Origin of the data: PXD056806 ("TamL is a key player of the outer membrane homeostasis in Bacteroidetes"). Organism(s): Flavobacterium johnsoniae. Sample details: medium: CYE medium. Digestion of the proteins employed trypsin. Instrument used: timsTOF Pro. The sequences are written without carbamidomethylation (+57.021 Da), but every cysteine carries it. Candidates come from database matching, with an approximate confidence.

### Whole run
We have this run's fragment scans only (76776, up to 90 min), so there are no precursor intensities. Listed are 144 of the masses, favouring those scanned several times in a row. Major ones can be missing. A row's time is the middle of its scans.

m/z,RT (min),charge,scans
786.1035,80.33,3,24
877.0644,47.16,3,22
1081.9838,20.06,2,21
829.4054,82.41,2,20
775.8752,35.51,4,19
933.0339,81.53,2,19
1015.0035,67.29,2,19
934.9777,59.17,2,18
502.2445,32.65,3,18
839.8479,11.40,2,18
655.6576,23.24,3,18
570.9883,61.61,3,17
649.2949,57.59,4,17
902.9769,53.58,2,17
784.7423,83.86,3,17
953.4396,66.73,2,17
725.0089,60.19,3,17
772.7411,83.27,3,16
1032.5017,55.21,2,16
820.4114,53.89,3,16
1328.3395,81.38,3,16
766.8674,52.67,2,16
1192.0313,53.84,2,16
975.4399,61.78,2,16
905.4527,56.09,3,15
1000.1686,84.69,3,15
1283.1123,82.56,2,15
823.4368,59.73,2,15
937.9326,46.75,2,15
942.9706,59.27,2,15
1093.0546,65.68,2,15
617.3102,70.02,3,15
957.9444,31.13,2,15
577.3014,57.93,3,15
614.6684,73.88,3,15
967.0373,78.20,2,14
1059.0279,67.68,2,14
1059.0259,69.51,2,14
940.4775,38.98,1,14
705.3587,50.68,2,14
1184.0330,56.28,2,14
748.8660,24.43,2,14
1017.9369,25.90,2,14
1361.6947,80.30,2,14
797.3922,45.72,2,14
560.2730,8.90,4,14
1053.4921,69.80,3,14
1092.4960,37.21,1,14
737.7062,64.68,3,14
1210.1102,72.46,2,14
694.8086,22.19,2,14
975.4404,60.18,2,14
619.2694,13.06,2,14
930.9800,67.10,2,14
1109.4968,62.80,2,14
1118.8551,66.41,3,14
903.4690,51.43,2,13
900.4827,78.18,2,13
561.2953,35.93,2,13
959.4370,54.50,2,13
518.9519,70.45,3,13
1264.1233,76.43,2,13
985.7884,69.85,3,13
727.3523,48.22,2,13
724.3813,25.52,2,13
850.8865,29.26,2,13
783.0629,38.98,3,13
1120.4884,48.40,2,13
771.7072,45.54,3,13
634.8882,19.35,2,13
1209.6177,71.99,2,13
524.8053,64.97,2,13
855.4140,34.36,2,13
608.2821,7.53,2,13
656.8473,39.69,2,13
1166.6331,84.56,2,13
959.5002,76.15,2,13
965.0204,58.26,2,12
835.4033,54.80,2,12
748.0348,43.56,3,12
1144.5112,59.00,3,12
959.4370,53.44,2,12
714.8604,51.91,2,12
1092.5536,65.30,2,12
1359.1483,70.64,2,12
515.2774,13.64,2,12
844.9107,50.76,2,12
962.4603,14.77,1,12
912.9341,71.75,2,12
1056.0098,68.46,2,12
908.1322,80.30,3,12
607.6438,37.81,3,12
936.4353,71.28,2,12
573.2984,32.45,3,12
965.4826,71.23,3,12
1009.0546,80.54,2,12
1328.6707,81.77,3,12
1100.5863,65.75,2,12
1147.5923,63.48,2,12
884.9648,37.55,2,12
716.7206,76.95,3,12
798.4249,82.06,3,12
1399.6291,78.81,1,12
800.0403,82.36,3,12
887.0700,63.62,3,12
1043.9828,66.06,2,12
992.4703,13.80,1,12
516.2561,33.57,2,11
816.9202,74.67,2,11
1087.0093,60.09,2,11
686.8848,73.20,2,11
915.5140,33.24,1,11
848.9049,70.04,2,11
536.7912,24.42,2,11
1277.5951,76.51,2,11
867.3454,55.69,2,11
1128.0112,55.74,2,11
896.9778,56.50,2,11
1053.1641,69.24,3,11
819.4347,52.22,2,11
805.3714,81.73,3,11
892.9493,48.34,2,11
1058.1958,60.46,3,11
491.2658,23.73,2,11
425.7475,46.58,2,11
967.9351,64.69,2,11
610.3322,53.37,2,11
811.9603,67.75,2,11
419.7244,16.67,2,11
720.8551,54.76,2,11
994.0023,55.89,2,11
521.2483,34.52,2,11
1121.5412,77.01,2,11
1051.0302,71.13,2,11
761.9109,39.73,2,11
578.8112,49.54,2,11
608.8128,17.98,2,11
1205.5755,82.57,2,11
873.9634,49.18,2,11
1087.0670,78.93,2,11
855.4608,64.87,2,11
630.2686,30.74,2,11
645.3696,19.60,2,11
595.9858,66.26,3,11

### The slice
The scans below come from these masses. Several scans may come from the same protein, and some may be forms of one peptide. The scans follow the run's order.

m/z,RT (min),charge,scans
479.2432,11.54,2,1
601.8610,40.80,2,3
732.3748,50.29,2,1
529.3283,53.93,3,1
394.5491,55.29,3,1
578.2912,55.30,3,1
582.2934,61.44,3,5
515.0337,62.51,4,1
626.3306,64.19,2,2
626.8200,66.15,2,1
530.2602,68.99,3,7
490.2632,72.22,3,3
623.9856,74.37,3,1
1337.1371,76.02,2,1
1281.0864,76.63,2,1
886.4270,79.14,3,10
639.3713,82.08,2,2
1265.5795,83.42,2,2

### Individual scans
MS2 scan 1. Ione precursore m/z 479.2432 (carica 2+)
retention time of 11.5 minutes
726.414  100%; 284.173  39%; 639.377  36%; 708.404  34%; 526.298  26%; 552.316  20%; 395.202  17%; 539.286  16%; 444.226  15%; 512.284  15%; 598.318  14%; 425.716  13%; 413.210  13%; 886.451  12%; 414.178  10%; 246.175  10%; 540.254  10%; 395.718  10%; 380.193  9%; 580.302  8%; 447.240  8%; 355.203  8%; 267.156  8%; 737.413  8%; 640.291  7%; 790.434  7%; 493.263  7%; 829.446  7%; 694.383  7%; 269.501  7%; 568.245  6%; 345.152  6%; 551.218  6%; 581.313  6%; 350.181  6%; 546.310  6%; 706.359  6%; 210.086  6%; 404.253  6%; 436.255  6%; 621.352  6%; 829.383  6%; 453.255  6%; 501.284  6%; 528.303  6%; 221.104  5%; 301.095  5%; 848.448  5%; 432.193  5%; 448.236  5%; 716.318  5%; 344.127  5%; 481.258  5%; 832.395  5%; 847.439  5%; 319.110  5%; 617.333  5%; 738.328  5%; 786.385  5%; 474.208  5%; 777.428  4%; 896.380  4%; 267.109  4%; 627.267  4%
Peak annotations:
726.414 y6+
284.173 y2+
639.377 y5+
708.404 y6-H2O+
526.298 y4+
395.202 y3-H2O+
413.210 y3+
886.451 y7+
414.178 b4-H2O+
380.193 IEH internal
355.203 y6-NH3++
301.095 b3-H2O+
432.193 b4+
319.110 b3+
267.109 EH internal
Possible sequences:
* ACSLIEHK - 99%
Source protein: Large ribosomal subunit protein bL17 (rplQ, A5FN14)

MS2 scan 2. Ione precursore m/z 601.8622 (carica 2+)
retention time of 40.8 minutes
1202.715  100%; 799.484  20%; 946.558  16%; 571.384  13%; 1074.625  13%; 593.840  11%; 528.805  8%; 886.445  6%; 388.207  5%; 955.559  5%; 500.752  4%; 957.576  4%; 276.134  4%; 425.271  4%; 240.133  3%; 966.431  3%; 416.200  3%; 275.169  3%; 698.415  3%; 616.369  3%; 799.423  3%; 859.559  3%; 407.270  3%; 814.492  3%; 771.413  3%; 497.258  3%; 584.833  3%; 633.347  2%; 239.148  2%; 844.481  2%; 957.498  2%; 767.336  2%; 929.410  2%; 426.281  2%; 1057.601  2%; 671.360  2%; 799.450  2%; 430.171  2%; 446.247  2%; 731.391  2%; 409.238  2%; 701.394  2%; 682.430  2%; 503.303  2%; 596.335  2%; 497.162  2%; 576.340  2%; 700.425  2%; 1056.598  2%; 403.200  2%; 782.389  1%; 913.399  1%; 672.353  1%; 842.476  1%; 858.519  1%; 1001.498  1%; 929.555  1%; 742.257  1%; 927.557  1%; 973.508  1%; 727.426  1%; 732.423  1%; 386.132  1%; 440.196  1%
Peak annotations:
1202.715 prec+
799.484 y7+
946.558 y8+
571.384 y5+
1074.625 y9+
528.805 b9++
955.559 b8+
240.133 b2-NH3+
239.148 b2-H2O+
1057.601 y9-NH3+
503.303 b4+
700.425 y6+
1056.598 b9+
842.476 b7+
Possible sequences:
* KQFVEPLITK - 99%
Source protein: Large ribosomal subunit protein bL17 (rplQ, A5FN14)

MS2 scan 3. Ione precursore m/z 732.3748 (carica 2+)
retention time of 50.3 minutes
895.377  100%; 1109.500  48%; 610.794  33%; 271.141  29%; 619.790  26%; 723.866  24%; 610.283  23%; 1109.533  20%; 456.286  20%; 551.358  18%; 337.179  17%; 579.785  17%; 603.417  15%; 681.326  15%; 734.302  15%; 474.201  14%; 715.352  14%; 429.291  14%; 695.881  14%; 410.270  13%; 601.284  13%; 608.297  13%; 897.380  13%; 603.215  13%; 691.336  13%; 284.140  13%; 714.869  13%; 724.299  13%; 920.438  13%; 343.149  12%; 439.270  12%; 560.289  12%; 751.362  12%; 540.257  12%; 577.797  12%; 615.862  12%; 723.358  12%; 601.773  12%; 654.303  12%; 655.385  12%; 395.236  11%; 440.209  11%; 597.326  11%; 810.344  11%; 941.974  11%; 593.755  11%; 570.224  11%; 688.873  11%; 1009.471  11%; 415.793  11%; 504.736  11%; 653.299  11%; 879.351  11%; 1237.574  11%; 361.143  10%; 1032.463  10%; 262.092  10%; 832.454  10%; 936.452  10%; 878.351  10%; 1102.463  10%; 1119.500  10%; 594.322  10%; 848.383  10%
Peak annotations:
895.377 y7+
1109.500 y9+
723.866 prec-NH3++
610.283 y10-H2O++
456.286 b4+
551.358 b5-H2O+
723.358 prec-H2O++
504.736 y8++
879.351 y7-NH3+ M+1
1237.574 y10+
878.351 y7-NH3+
Possible sequences:
* ILQTINENDFEK - 90%
Source protein: Antitoxin component YwqK of the YwqJK toxin-antitoxin module (SAMN05444388_10951, A0A1M5RYM3)

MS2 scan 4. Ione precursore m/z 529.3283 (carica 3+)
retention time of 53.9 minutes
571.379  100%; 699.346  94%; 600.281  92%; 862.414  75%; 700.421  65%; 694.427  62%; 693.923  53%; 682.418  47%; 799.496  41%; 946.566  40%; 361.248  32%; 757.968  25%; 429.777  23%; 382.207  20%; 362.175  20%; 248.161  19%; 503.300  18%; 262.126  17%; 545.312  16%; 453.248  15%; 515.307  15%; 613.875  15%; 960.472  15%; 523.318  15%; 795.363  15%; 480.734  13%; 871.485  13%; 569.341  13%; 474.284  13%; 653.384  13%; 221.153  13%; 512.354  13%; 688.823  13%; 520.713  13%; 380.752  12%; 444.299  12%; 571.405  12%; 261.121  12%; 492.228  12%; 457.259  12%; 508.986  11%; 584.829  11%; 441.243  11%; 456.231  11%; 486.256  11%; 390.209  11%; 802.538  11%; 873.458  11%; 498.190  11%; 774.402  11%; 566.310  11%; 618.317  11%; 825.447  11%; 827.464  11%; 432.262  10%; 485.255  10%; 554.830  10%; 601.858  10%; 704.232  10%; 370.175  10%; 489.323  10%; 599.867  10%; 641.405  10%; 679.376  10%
Relative to scan 2, this peptide measures about 383.25 Da heavier. Shared peaks include that scan's y5+, y6+, y7+ and y8+.
Peak annotations:
571.379 y5+
700.421 y6+
694.427 y12++ M+1
693.923 y12++
682.418 y6-H2O+
799.496 y7+
946.566 y8+
361.248 y3+
757.968 y13++
248.161 y2+
503.300 KQFV internal
523.318 prec-H2O+++
512.354 b5+
601.858 y10++
Possible sequences:
* AKALKQFVEPLITK - 99%
Source protein: Large ribosomal subunit protein bL17 (rplQ, A5FN14)

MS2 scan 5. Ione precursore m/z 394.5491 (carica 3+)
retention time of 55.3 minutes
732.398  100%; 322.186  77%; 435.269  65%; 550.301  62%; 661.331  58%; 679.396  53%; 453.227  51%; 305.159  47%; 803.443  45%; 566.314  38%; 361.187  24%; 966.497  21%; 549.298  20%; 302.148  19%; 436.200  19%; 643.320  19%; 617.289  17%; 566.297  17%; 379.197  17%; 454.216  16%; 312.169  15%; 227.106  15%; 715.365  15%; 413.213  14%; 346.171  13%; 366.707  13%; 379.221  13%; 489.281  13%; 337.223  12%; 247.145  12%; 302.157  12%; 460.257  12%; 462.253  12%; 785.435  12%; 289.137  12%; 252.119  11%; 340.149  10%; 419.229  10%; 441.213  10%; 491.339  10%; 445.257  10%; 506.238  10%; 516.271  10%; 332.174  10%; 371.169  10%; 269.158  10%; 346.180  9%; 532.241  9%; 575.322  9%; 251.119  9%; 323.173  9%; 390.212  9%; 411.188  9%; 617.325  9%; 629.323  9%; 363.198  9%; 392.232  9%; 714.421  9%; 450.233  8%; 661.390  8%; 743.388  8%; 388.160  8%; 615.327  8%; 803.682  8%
Peak annotations:
732.398 y6+
322.186 y2+
435.269 y3+
550.301 y4+
305.159 y2-NH3+
803.443 y7+
361.187 b3-H2O+
966.497 y8+
549.298 b5+
379.197 b3+
715.365 y6-NH3+
366.707 y6++
785.435 y7-H2O+
363.198 KYA internal
450.233 b4+
615.327 y5-H2O+
Possible sequences:
* SKYAVT[Dehydrated]DLFR - 90%
Source protein: Large ribosomal subunit protein bL17 (rplQ, A5FN14)

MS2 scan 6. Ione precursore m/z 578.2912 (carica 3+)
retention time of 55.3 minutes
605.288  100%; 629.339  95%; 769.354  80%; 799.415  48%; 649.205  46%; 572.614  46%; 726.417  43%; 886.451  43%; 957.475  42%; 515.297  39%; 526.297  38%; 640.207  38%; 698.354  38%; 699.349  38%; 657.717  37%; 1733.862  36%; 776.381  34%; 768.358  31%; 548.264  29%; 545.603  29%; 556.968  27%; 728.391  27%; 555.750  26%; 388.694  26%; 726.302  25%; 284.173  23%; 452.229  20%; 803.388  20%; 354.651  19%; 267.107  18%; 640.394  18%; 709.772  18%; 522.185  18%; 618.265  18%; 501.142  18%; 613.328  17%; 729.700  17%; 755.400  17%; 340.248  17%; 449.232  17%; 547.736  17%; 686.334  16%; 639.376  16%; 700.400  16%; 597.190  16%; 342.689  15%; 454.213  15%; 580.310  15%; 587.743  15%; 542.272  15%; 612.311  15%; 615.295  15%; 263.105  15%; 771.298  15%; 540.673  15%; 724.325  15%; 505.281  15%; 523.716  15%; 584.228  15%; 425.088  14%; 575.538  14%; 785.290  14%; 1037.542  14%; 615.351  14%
Against scan 1, the neutral mass is about 775.38 Da heavier. Shared peaks include that scan's y2+, y4+, y5+, y6+ and y7+.
Peak annotations:
629.339 b6+
572.614 prec-NH3+++
726.417 y6+
886.451 y7+
957.475 y8+
515.297 b5+
526.297 y4+
776.381 b7+
388.694 b7++
284.173 y2+
547.736 b10++
639.376 y5+
612.311 b6-NH3+
Possible sequences:
* KAMLANM[Oxidation]ACSLIEHK - 99%
Source protein: Large ribosomal subunit protein bL17 (rplQ, A5FN14)

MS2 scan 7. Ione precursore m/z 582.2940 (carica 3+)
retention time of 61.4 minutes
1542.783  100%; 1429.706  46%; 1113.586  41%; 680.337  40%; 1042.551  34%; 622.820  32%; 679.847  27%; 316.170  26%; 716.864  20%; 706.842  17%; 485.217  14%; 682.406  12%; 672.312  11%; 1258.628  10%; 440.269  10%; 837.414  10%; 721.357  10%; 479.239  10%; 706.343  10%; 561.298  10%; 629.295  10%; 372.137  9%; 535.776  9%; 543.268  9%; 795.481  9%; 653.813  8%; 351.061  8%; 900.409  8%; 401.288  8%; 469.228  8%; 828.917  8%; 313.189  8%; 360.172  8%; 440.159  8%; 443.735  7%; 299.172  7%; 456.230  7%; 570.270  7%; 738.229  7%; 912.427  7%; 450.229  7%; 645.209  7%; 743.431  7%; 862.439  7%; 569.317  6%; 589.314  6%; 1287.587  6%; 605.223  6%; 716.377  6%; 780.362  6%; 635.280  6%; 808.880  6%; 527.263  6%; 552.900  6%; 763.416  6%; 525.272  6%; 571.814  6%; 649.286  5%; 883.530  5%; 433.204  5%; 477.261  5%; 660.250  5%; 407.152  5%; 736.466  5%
Peak annotations:
1542.783 y13+
1429.706 y12+
1113.586 y9+
1042.551 y8+
622.820 y10++
679.847 y11++
316.170 b3+
706.842 y12-NH3++
682.406 y5+
440.269 y3+
837.414 y14++
706.343 y12-H2O++
795.481 y6+
828.917 y14-NH3++
299.172 LAN internal
569.317 y4+
1287.587 b12-H2O+
Possible sequences:
* AMLANMACSLIEHKR - 99%
Source protein: Large ribosomal subunit protein bL17 (rplQ, A5FN14)

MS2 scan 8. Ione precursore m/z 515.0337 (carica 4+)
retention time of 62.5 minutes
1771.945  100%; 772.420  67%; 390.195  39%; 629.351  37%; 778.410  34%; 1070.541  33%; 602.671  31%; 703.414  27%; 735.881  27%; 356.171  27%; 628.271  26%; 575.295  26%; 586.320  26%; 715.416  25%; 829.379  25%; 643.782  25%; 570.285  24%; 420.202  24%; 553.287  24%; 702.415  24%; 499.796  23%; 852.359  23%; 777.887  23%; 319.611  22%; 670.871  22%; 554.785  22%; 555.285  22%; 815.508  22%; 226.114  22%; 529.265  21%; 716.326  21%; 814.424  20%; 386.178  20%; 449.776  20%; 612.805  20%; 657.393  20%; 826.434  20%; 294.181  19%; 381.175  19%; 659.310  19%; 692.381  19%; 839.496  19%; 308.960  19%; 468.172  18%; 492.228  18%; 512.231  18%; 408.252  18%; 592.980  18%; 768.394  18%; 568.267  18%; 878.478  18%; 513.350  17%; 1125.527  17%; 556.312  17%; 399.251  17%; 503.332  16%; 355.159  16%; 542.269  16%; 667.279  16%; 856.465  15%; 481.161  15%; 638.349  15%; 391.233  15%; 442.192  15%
Peak annotations:
1771.945 y16+
772.420 y14++
390.195 y4+
702.415 y7+
612.805 b11-H2O++
657.393 y12++
408.252 y8++
399.251 y8-H2O++
Possible sequences:
* ATIDLDDKELQIAIKGDAK - 90%
Source protein: Outer membrane transport energization protein ExbD (Fjoh_0492, A5FMP3)

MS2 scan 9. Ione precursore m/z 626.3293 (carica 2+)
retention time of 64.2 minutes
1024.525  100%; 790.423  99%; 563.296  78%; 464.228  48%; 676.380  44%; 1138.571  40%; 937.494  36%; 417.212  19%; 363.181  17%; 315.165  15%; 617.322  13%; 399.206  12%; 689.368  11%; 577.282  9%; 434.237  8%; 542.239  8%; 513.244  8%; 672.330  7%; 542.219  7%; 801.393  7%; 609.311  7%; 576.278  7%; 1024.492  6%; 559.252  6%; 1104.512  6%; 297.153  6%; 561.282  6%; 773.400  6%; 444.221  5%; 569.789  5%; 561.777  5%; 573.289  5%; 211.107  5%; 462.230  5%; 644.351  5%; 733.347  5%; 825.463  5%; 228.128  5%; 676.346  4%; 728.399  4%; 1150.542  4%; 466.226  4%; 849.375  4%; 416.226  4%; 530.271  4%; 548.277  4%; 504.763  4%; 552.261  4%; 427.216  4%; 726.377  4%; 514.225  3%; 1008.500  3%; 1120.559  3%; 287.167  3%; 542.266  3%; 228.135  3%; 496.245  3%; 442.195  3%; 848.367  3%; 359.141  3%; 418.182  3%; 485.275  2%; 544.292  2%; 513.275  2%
Peak annotations:
1024.525 y9+
790.423 y7+
563.296 y5+
464.228 y4+
676.380 y6+
1138.571 y10+
937.494 y8+
363.181 y3+
315.165 b3+
617.322 prec-H2O++
689.368 b6+
434.237 a4+
672.330 b6-NH3+
576.278 b5+
559.252 b5-NH3+
297.153 b3-H2O+
773.400 y7-NH3+
444.221 b4-H2O+
569.789 y10++
211.107 b2-NH3+
462.230 b4+
1120.559 y10-H2O+
228.135 b2+
Possible sequences:
* INSFNLVTGMR - 99%
Source protein: Outer membrane transport energization protein ExbD (Fjoh_0492, A5FMP3)

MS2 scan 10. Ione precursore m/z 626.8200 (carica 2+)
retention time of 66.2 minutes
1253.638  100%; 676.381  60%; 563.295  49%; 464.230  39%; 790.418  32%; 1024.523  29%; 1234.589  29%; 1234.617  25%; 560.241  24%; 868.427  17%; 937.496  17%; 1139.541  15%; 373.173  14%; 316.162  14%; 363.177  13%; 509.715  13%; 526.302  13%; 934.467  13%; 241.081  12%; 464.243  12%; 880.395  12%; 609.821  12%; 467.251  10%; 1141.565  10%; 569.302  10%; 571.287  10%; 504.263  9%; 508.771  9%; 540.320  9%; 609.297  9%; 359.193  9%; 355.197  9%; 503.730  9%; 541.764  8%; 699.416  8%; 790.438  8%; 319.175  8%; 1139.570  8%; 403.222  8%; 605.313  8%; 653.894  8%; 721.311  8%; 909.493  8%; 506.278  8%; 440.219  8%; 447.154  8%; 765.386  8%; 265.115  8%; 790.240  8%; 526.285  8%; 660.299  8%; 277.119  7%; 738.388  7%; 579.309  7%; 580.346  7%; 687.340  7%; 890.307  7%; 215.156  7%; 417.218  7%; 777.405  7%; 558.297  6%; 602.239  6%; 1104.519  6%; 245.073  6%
Relative to scan 9, the neutral mass is about 0.98 Da heavier. The peaks in common include that scan's y3+, y4+, y5+, y6+, y7+, y8+ and y9+. Shifted by that mass: that scan's y10+ to 1139.541.
Peak annotations:
676.381 y6+
563.295 y5+
464.230 y4+
790.418 y7+
1024.523 y9+
560.241 b5-NH3+
937.496 y8+
1139.541 y10+
363.177 y3+
Possible sequences:
* IN[Deamidated]SFNLVTGMR - 99%
Source protein: Outer membrane transport energization protein ExbD (Fjoh_0492, A5FMP3)

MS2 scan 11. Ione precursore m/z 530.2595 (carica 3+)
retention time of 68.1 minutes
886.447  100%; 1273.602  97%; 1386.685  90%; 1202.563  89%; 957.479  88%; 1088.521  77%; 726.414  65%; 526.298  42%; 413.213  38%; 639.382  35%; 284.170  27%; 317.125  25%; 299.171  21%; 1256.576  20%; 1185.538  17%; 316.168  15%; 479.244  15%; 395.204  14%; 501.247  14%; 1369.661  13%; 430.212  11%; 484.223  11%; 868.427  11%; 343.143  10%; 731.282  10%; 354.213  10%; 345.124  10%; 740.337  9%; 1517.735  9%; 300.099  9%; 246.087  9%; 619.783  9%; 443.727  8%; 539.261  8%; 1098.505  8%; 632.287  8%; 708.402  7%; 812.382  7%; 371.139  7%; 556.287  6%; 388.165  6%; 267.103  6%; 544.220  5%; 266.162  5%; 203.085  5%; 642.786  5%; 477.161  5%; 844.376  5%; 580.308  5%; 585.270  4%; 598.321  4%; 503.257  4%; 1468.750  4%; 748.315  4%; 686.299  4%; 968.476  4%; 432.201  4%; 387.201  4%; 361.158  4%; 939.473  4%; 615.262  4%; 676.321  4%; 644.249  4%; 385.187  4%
Compared with scan 7, the neutral mass is about 156.10 Da lighter. Shared peaks include that scan's b3+. Shifted by that mass: scan 7's y3+ to 284.170 (y2+ here), y4+ to 413.213 (y3+ here), y5+ to 526.298 (y4+ here), y6+ to 639.382 (y5+ here), y8+ to 886.447 (y7+ here).
Peak annotations:
886.447 y7+
1273.602 y11+
1386.685 y12+
1202.563 y10+
957.479 y8+
1088.521 y9+
726.414 y6+
526.298 y4+
413.213 y3+
639.382 y5+
284.170 y2+
317.125 ANM internal
299.171 LAN internal
1256.576 y11-NH3+
1185.538 y10-NH3+
316.168 b3+
479.244 y8++
395.204 y3-H2O+
501.247 b5+
1369.661 y12-NH3+
430.212 MLAN internal
484.223 b5-NH3+
868.427 y7-H2O+
1517.735 y13+
443.727 y7++
632.287 b6+
708.402 y6-H2O+
388.165 ANMA internal
266.162 y2-H2O+
203.085 b2+
477.161 NMAC internal
686.299 b7-NH3+
387.201 b4+
939.473 y8-H2O+
615.262 b6-NH3+
Possible sequences:
* AMLANMACSLIEHK - 99%
Source protein: Large ribosomal subunit protein bL17 (rplQ, A5FN14)

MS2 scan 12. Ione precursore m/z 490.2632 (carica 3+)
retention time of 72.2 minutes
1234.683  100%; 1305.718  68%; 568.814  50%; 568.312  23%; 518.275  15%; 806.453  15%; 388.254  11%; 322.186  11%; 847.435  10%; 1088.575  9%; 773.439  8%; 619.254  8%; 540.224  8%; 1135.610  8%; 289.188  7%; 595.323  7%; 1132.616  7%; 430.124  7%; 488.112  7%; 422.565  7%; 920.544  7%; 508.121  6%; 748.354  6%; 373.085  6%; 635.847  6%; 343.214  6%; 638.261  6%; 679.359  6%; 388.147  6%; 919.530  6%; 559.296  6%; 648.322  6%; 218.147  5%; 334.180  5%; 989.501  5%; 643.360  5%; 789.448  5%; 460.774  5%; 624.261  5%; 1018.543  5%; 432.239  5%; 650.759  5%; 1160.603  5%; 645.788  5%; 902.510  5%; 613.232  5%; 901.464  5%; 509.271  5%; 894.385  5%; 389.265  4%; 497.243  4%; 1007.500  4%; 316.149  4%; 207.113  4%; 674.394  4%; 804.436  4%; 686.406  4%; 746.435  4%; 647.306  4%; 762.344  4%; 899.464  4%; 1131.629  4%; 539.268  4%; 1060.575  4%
Peak annotations:
1234.683 y11+
1305.718 y12+
568.312 y10++
518.275 FRDV internal
806.453 y7+
388.254 y4+
1135.610 y10+
289.188 y3+
919.530 y8+
559.296 y10-H2O++
218.147 y2+
334.180 b3+
902.510 y8-NH3+
509.271 y9-NH3++
316.149 VTD internal
207.113 a2+
Possible sequences:
* YAVTDLFRDVAAK - 99%
Source protein: Large ribosomal subunit protein bL17 (rplQ, A5FN14)

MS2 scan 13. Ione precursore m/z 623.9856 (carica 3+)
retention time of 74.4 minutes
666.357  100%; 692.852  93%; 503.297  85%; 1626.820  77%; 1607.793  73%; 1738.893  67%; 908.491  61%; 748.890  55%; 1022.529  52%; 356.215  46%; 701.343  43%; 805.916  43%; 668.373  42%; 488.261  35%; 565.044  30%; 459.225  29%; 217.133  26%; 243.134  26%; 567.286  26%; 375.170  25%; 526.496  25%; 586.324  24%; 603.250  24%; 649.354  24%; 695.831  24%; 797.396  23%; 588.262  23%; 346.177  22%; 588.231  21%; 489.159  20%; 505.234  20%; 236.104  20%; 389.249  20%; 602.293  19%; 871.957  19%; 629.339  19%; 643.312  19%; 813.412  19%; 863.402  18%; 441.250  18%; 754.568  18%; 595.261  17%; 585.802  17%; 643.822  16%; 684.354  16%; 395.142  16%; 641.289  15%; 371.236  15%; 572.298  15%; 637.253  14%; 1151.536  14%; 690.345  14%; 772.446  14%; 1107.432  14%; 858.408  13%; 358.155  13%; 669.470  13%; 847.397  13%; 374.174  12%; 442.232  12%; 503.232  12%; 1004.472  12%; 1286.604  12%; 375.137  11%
Peak annotations:
666.357 y6+
503.297 y5+
1607.793 y14-H2O+
1738.893 y15+
908.491 y8+
748.890 y13++
1022.529 y9+
701.343 b6+
217.133 a2+
586.324 b5+
346.177 a3+
389.249 y4+
813.412 y14++
374.174 b3+
Possible sequences:
* MIELVDFNELYNGGKK - 99%
Source protein: Large ribosomal subunit protein bL17 (rplQ, A5FN14)

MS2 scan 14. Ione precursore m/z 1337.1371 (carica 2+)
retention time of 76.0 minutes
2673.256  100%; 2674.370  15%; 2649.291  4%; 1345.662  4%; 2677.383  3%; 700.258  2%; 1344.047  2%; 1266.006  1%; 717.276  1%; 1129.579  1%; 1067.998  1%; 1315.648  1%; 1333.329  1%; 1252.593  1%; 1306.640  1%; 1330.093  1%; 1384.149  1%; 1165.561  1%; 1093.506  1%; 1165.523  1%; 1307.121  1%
Peak annotations:
2673.256 prec+
700.258 b7-NH3+
717.276 b7+
1093.506 y19-NH3++
Possible sequences:
* LGDNADMAM[Oxidation]IELVDFNELYNGGKK - 55%
Source protein: Large ribosomal subunit protein bL17 (rplQ, A5FN14), if the peptide is right

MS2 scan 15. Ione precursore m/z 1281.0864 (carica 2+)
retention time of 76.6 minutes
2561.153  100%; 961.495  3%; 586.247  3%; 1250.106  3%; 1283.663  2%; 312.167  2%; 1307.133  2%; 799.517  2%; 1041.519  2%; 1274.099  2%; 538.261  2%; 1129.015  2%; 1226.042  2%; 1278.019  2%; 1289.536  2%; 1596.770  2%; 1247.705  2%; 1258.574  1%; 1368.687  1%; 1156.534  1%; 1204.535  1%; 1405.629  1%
Peak annotations:
2561.153 prec+
586.247 b6+
1041.519 y9+
538.261 y5+
1289.536 b12-NH3+
1368.687 y12+
1156.534 y10+
1405.629 b13+
Possible sequences:
* LGDNADM[Oxidation]AM[Oxidation]IELVDFNELYNGGK - 60%
Source protein: Large ribosomal subunit protein bL17 (rplQ, A5FN14), if the peptide is right

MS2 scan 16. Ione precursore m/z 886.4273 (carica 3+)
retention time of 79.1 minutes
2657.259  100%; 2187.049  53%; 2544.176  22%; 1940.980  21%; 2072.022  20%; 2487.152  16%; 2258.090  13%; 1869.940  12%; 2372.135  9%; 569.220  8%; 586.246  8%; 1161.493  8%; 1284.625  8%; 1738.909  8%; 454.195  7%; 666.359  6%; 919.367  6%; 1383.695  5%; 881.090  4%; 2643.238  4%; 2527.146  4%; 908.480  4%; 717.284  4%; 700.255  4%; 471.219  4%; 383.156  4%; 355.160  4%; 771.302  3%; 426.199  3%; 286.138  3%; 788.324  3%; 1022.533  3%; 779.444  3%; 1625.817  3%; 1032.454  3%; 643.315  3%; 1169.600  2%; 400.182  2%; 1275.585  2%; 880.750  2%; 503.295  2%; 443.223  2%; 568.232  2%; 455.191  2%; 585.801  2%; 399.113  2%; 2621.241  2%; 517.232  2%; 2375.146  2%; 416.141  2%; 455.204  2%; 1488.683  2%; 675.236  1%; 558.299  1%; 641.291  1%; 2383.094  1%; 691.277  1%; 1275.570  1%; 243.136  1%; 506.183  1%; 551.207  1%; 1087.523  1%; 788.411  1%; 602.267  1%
Compared with scan 13, the neutral mass is about 787.33 Da heavier. Recurring here: scan 13's y5+, y6+, y8+, y9+ and y15+. Moved by the same mass: that scan's b3+ to 1161.493 (b11+ here), b6+ to 1488.683 (b14+ here).
Peak annotations:
2657.259 prec+
2187.049 y19+
2544.176 y23+
1940.980 y17+
2072.022 y18+
2487.152 y22+
2258.090 y20+
1869.940 y16+
2372.135 y21+
569.220 b6-NH3+
586.246 b6+
1161.493 b11+
1284.625 y11+
1738.909 y15+
454.195 b5-NH3+
666.359 y6+
919.367 b9+
1383.695 y12+
881.090 prec-NH3+++ M+1
2527.146 y23-NH3+
908.480 y8+
717.284 b7+
700.255 b7-NH3+
471.219 b5+
383.156 b4-NH3+
771.302 b8-NH3+
286.138 b3+
788.324 b8+
1022.533 y9+
779.444 y7+
1625.817 y14+
1032.454 b10+
1169.600 y10+
400.182 b4+
880.750 prec-NH3+++
503.295 y5+
443.223 a5+
568.232 b6-H2O+
416.141 DNAD internal
1488.683 b14+
2383.094 b22+
243.136 IE internal
Possible sequences:
* LGDNADMAMIELVDFNELYNGGKK - 99%
Source protein: Large ribosomal subunit protein bL17 (rplQ, A5FN14)

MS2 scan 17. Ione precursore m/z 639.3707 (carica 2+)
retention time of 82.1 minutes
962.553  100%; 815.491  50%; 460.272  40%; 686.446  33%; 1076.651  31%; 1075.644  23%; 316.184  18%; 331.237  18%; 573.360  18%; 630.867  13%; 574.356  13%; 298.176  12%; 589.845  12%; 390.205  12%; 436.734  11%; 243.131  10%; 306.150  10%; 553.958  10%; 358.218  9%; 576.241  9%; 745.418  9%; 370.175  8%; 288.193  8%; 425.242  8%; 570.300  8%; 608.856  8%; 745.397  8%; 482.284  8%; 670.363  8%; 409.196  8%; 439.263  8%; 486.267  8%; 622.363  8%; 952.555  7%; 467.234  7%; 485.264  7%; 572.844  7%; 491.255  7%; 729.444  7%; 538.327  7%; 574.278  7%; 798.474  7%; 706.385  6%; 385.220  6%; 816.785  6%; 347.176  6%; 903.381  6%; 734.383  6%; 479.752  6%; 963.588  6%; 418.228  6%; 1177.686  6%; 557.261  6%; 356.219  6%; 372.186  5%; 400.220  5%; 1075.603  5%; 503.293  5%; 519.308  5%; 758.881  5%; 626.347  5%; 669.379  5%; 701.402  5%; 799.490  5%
Peak annotations:
962.553 y8+
815.491 y7+
460.272 y4+
686.446 y6+
1075.644 y9+
316.184 b3+
331.237 y3+
573.360 y5+
630.867 prec-NH3++
298.176 b3-H2O+
390.205 LFE internal
288.193 a3+
485.264 ELLE internal
538.327 y9++
574.278 b5-H2O+
798.474 y7-NH3+
356.219 ELL internal
Possible sequences:
* TTLFELLEIAK - 99%
Source protein: PfkB domain protein (Fjoh_4043, A5FCM4)

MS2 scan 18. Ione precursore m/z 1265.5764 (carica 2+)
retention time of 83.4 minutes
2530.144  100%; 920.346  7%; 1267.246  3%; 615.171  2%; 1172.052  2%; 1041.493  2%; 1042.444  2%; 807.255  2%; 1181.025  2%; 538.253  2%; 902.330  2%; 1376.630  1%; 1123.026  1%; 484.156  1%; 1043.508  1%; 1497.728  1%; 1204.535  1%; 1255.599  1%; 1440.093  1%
Peak annotations:
2530.144 prec+
920.346 b9+
1041.493 y9+
538.253 y5+
902.330 b9-H2O+
1123.026 y20++
1497.728 y13+
1255.599 y11+
Possible sequences:
* LGDN[Deamidated]ADMAMIELVDFNELYNGGK - 80%
Source protein: Large ribosomal subunit protein bL17 (rplQ, A5FN14), if the peptide is right

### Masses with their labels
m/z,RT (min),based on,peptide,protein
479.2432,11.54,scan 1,ACSLIEHK,rplQ
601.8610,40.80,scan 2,KQFVEPLITK,rplQ
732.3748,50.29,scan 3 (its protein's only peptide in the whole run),ILQTINENDFEK,Antitoxin component YwqK of the YwqJK toxin-antitoxin module (A0A1M5RYM3) (rests on one peptide)
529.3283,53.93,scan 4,AKALKQFVEPLITK,rplQ
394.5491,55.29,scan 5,SKYAVT[Dehydrated]DLFR,rplQ
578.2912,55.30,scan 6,KAMLANM[Oxidation]ACSLIEHK,rplQ
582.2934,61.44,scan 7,AMLANMACSLIEHKR,rplQ
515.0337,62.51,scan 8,ATIDLDDKELQIAIKGDAK,Outer membrane transport energization protein ExbD (A5FMP3)
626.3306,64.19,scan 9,INSFNLVTGMR,Outer membrane transport energization protein ExbD (A5FMP3)
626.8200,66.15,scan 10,IN[Deamidated]SFNLVTGMR,Outer membrane transport energization protein ExbD (A5FMP3)
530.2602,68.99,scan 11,AMLANMACSLIEHK,rplQ
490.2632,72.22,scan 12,YAVTDLFRDVAAK,rplQ
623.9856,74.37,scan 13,MIELVDFNELYNGGKK,rplQ
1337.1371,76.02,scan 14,LGDNADMAM[Oxidation]IELVDFNELYNGGKK (uncertain),"rplQ, if the peptide is right"
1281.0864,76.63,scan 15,LGDNADM[Oxidation]AM[Oxidation]IELVDFNELYNGGK (uncertain),"rplQ, if the peptide is right"
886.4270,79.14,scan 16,LGDNADMAMIELVDFNELYNGGKK,rplQ
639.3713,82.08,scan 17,TTLFELLEIAK,PfkB domain protein (A5FCM4)
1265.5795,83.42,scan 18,LGDN[Deamidated]ADMAMIELVDFNELYNGGK (uncertain),"rplQ, if the peptide is right"

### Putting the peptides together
- Scans 1, 2, 4, 5, 6, 7, 11, 12, 13 and 16: 10 peptides of Large ribosomal subunit protein bL17 (rplQ, A5FN14). These scans cover residues 18-33, 41-54, 72-86 and 104-127 of its 163 residues. Scans 14, 15 and 18 may belong here too.
- Scans 8, 9 and 10: 2 peptides of Outer membrane transport energization protein ExbD (Fjoh_0492, A5FMP3). These scans cover residues 158-176 and 194-204 of its 208 residues.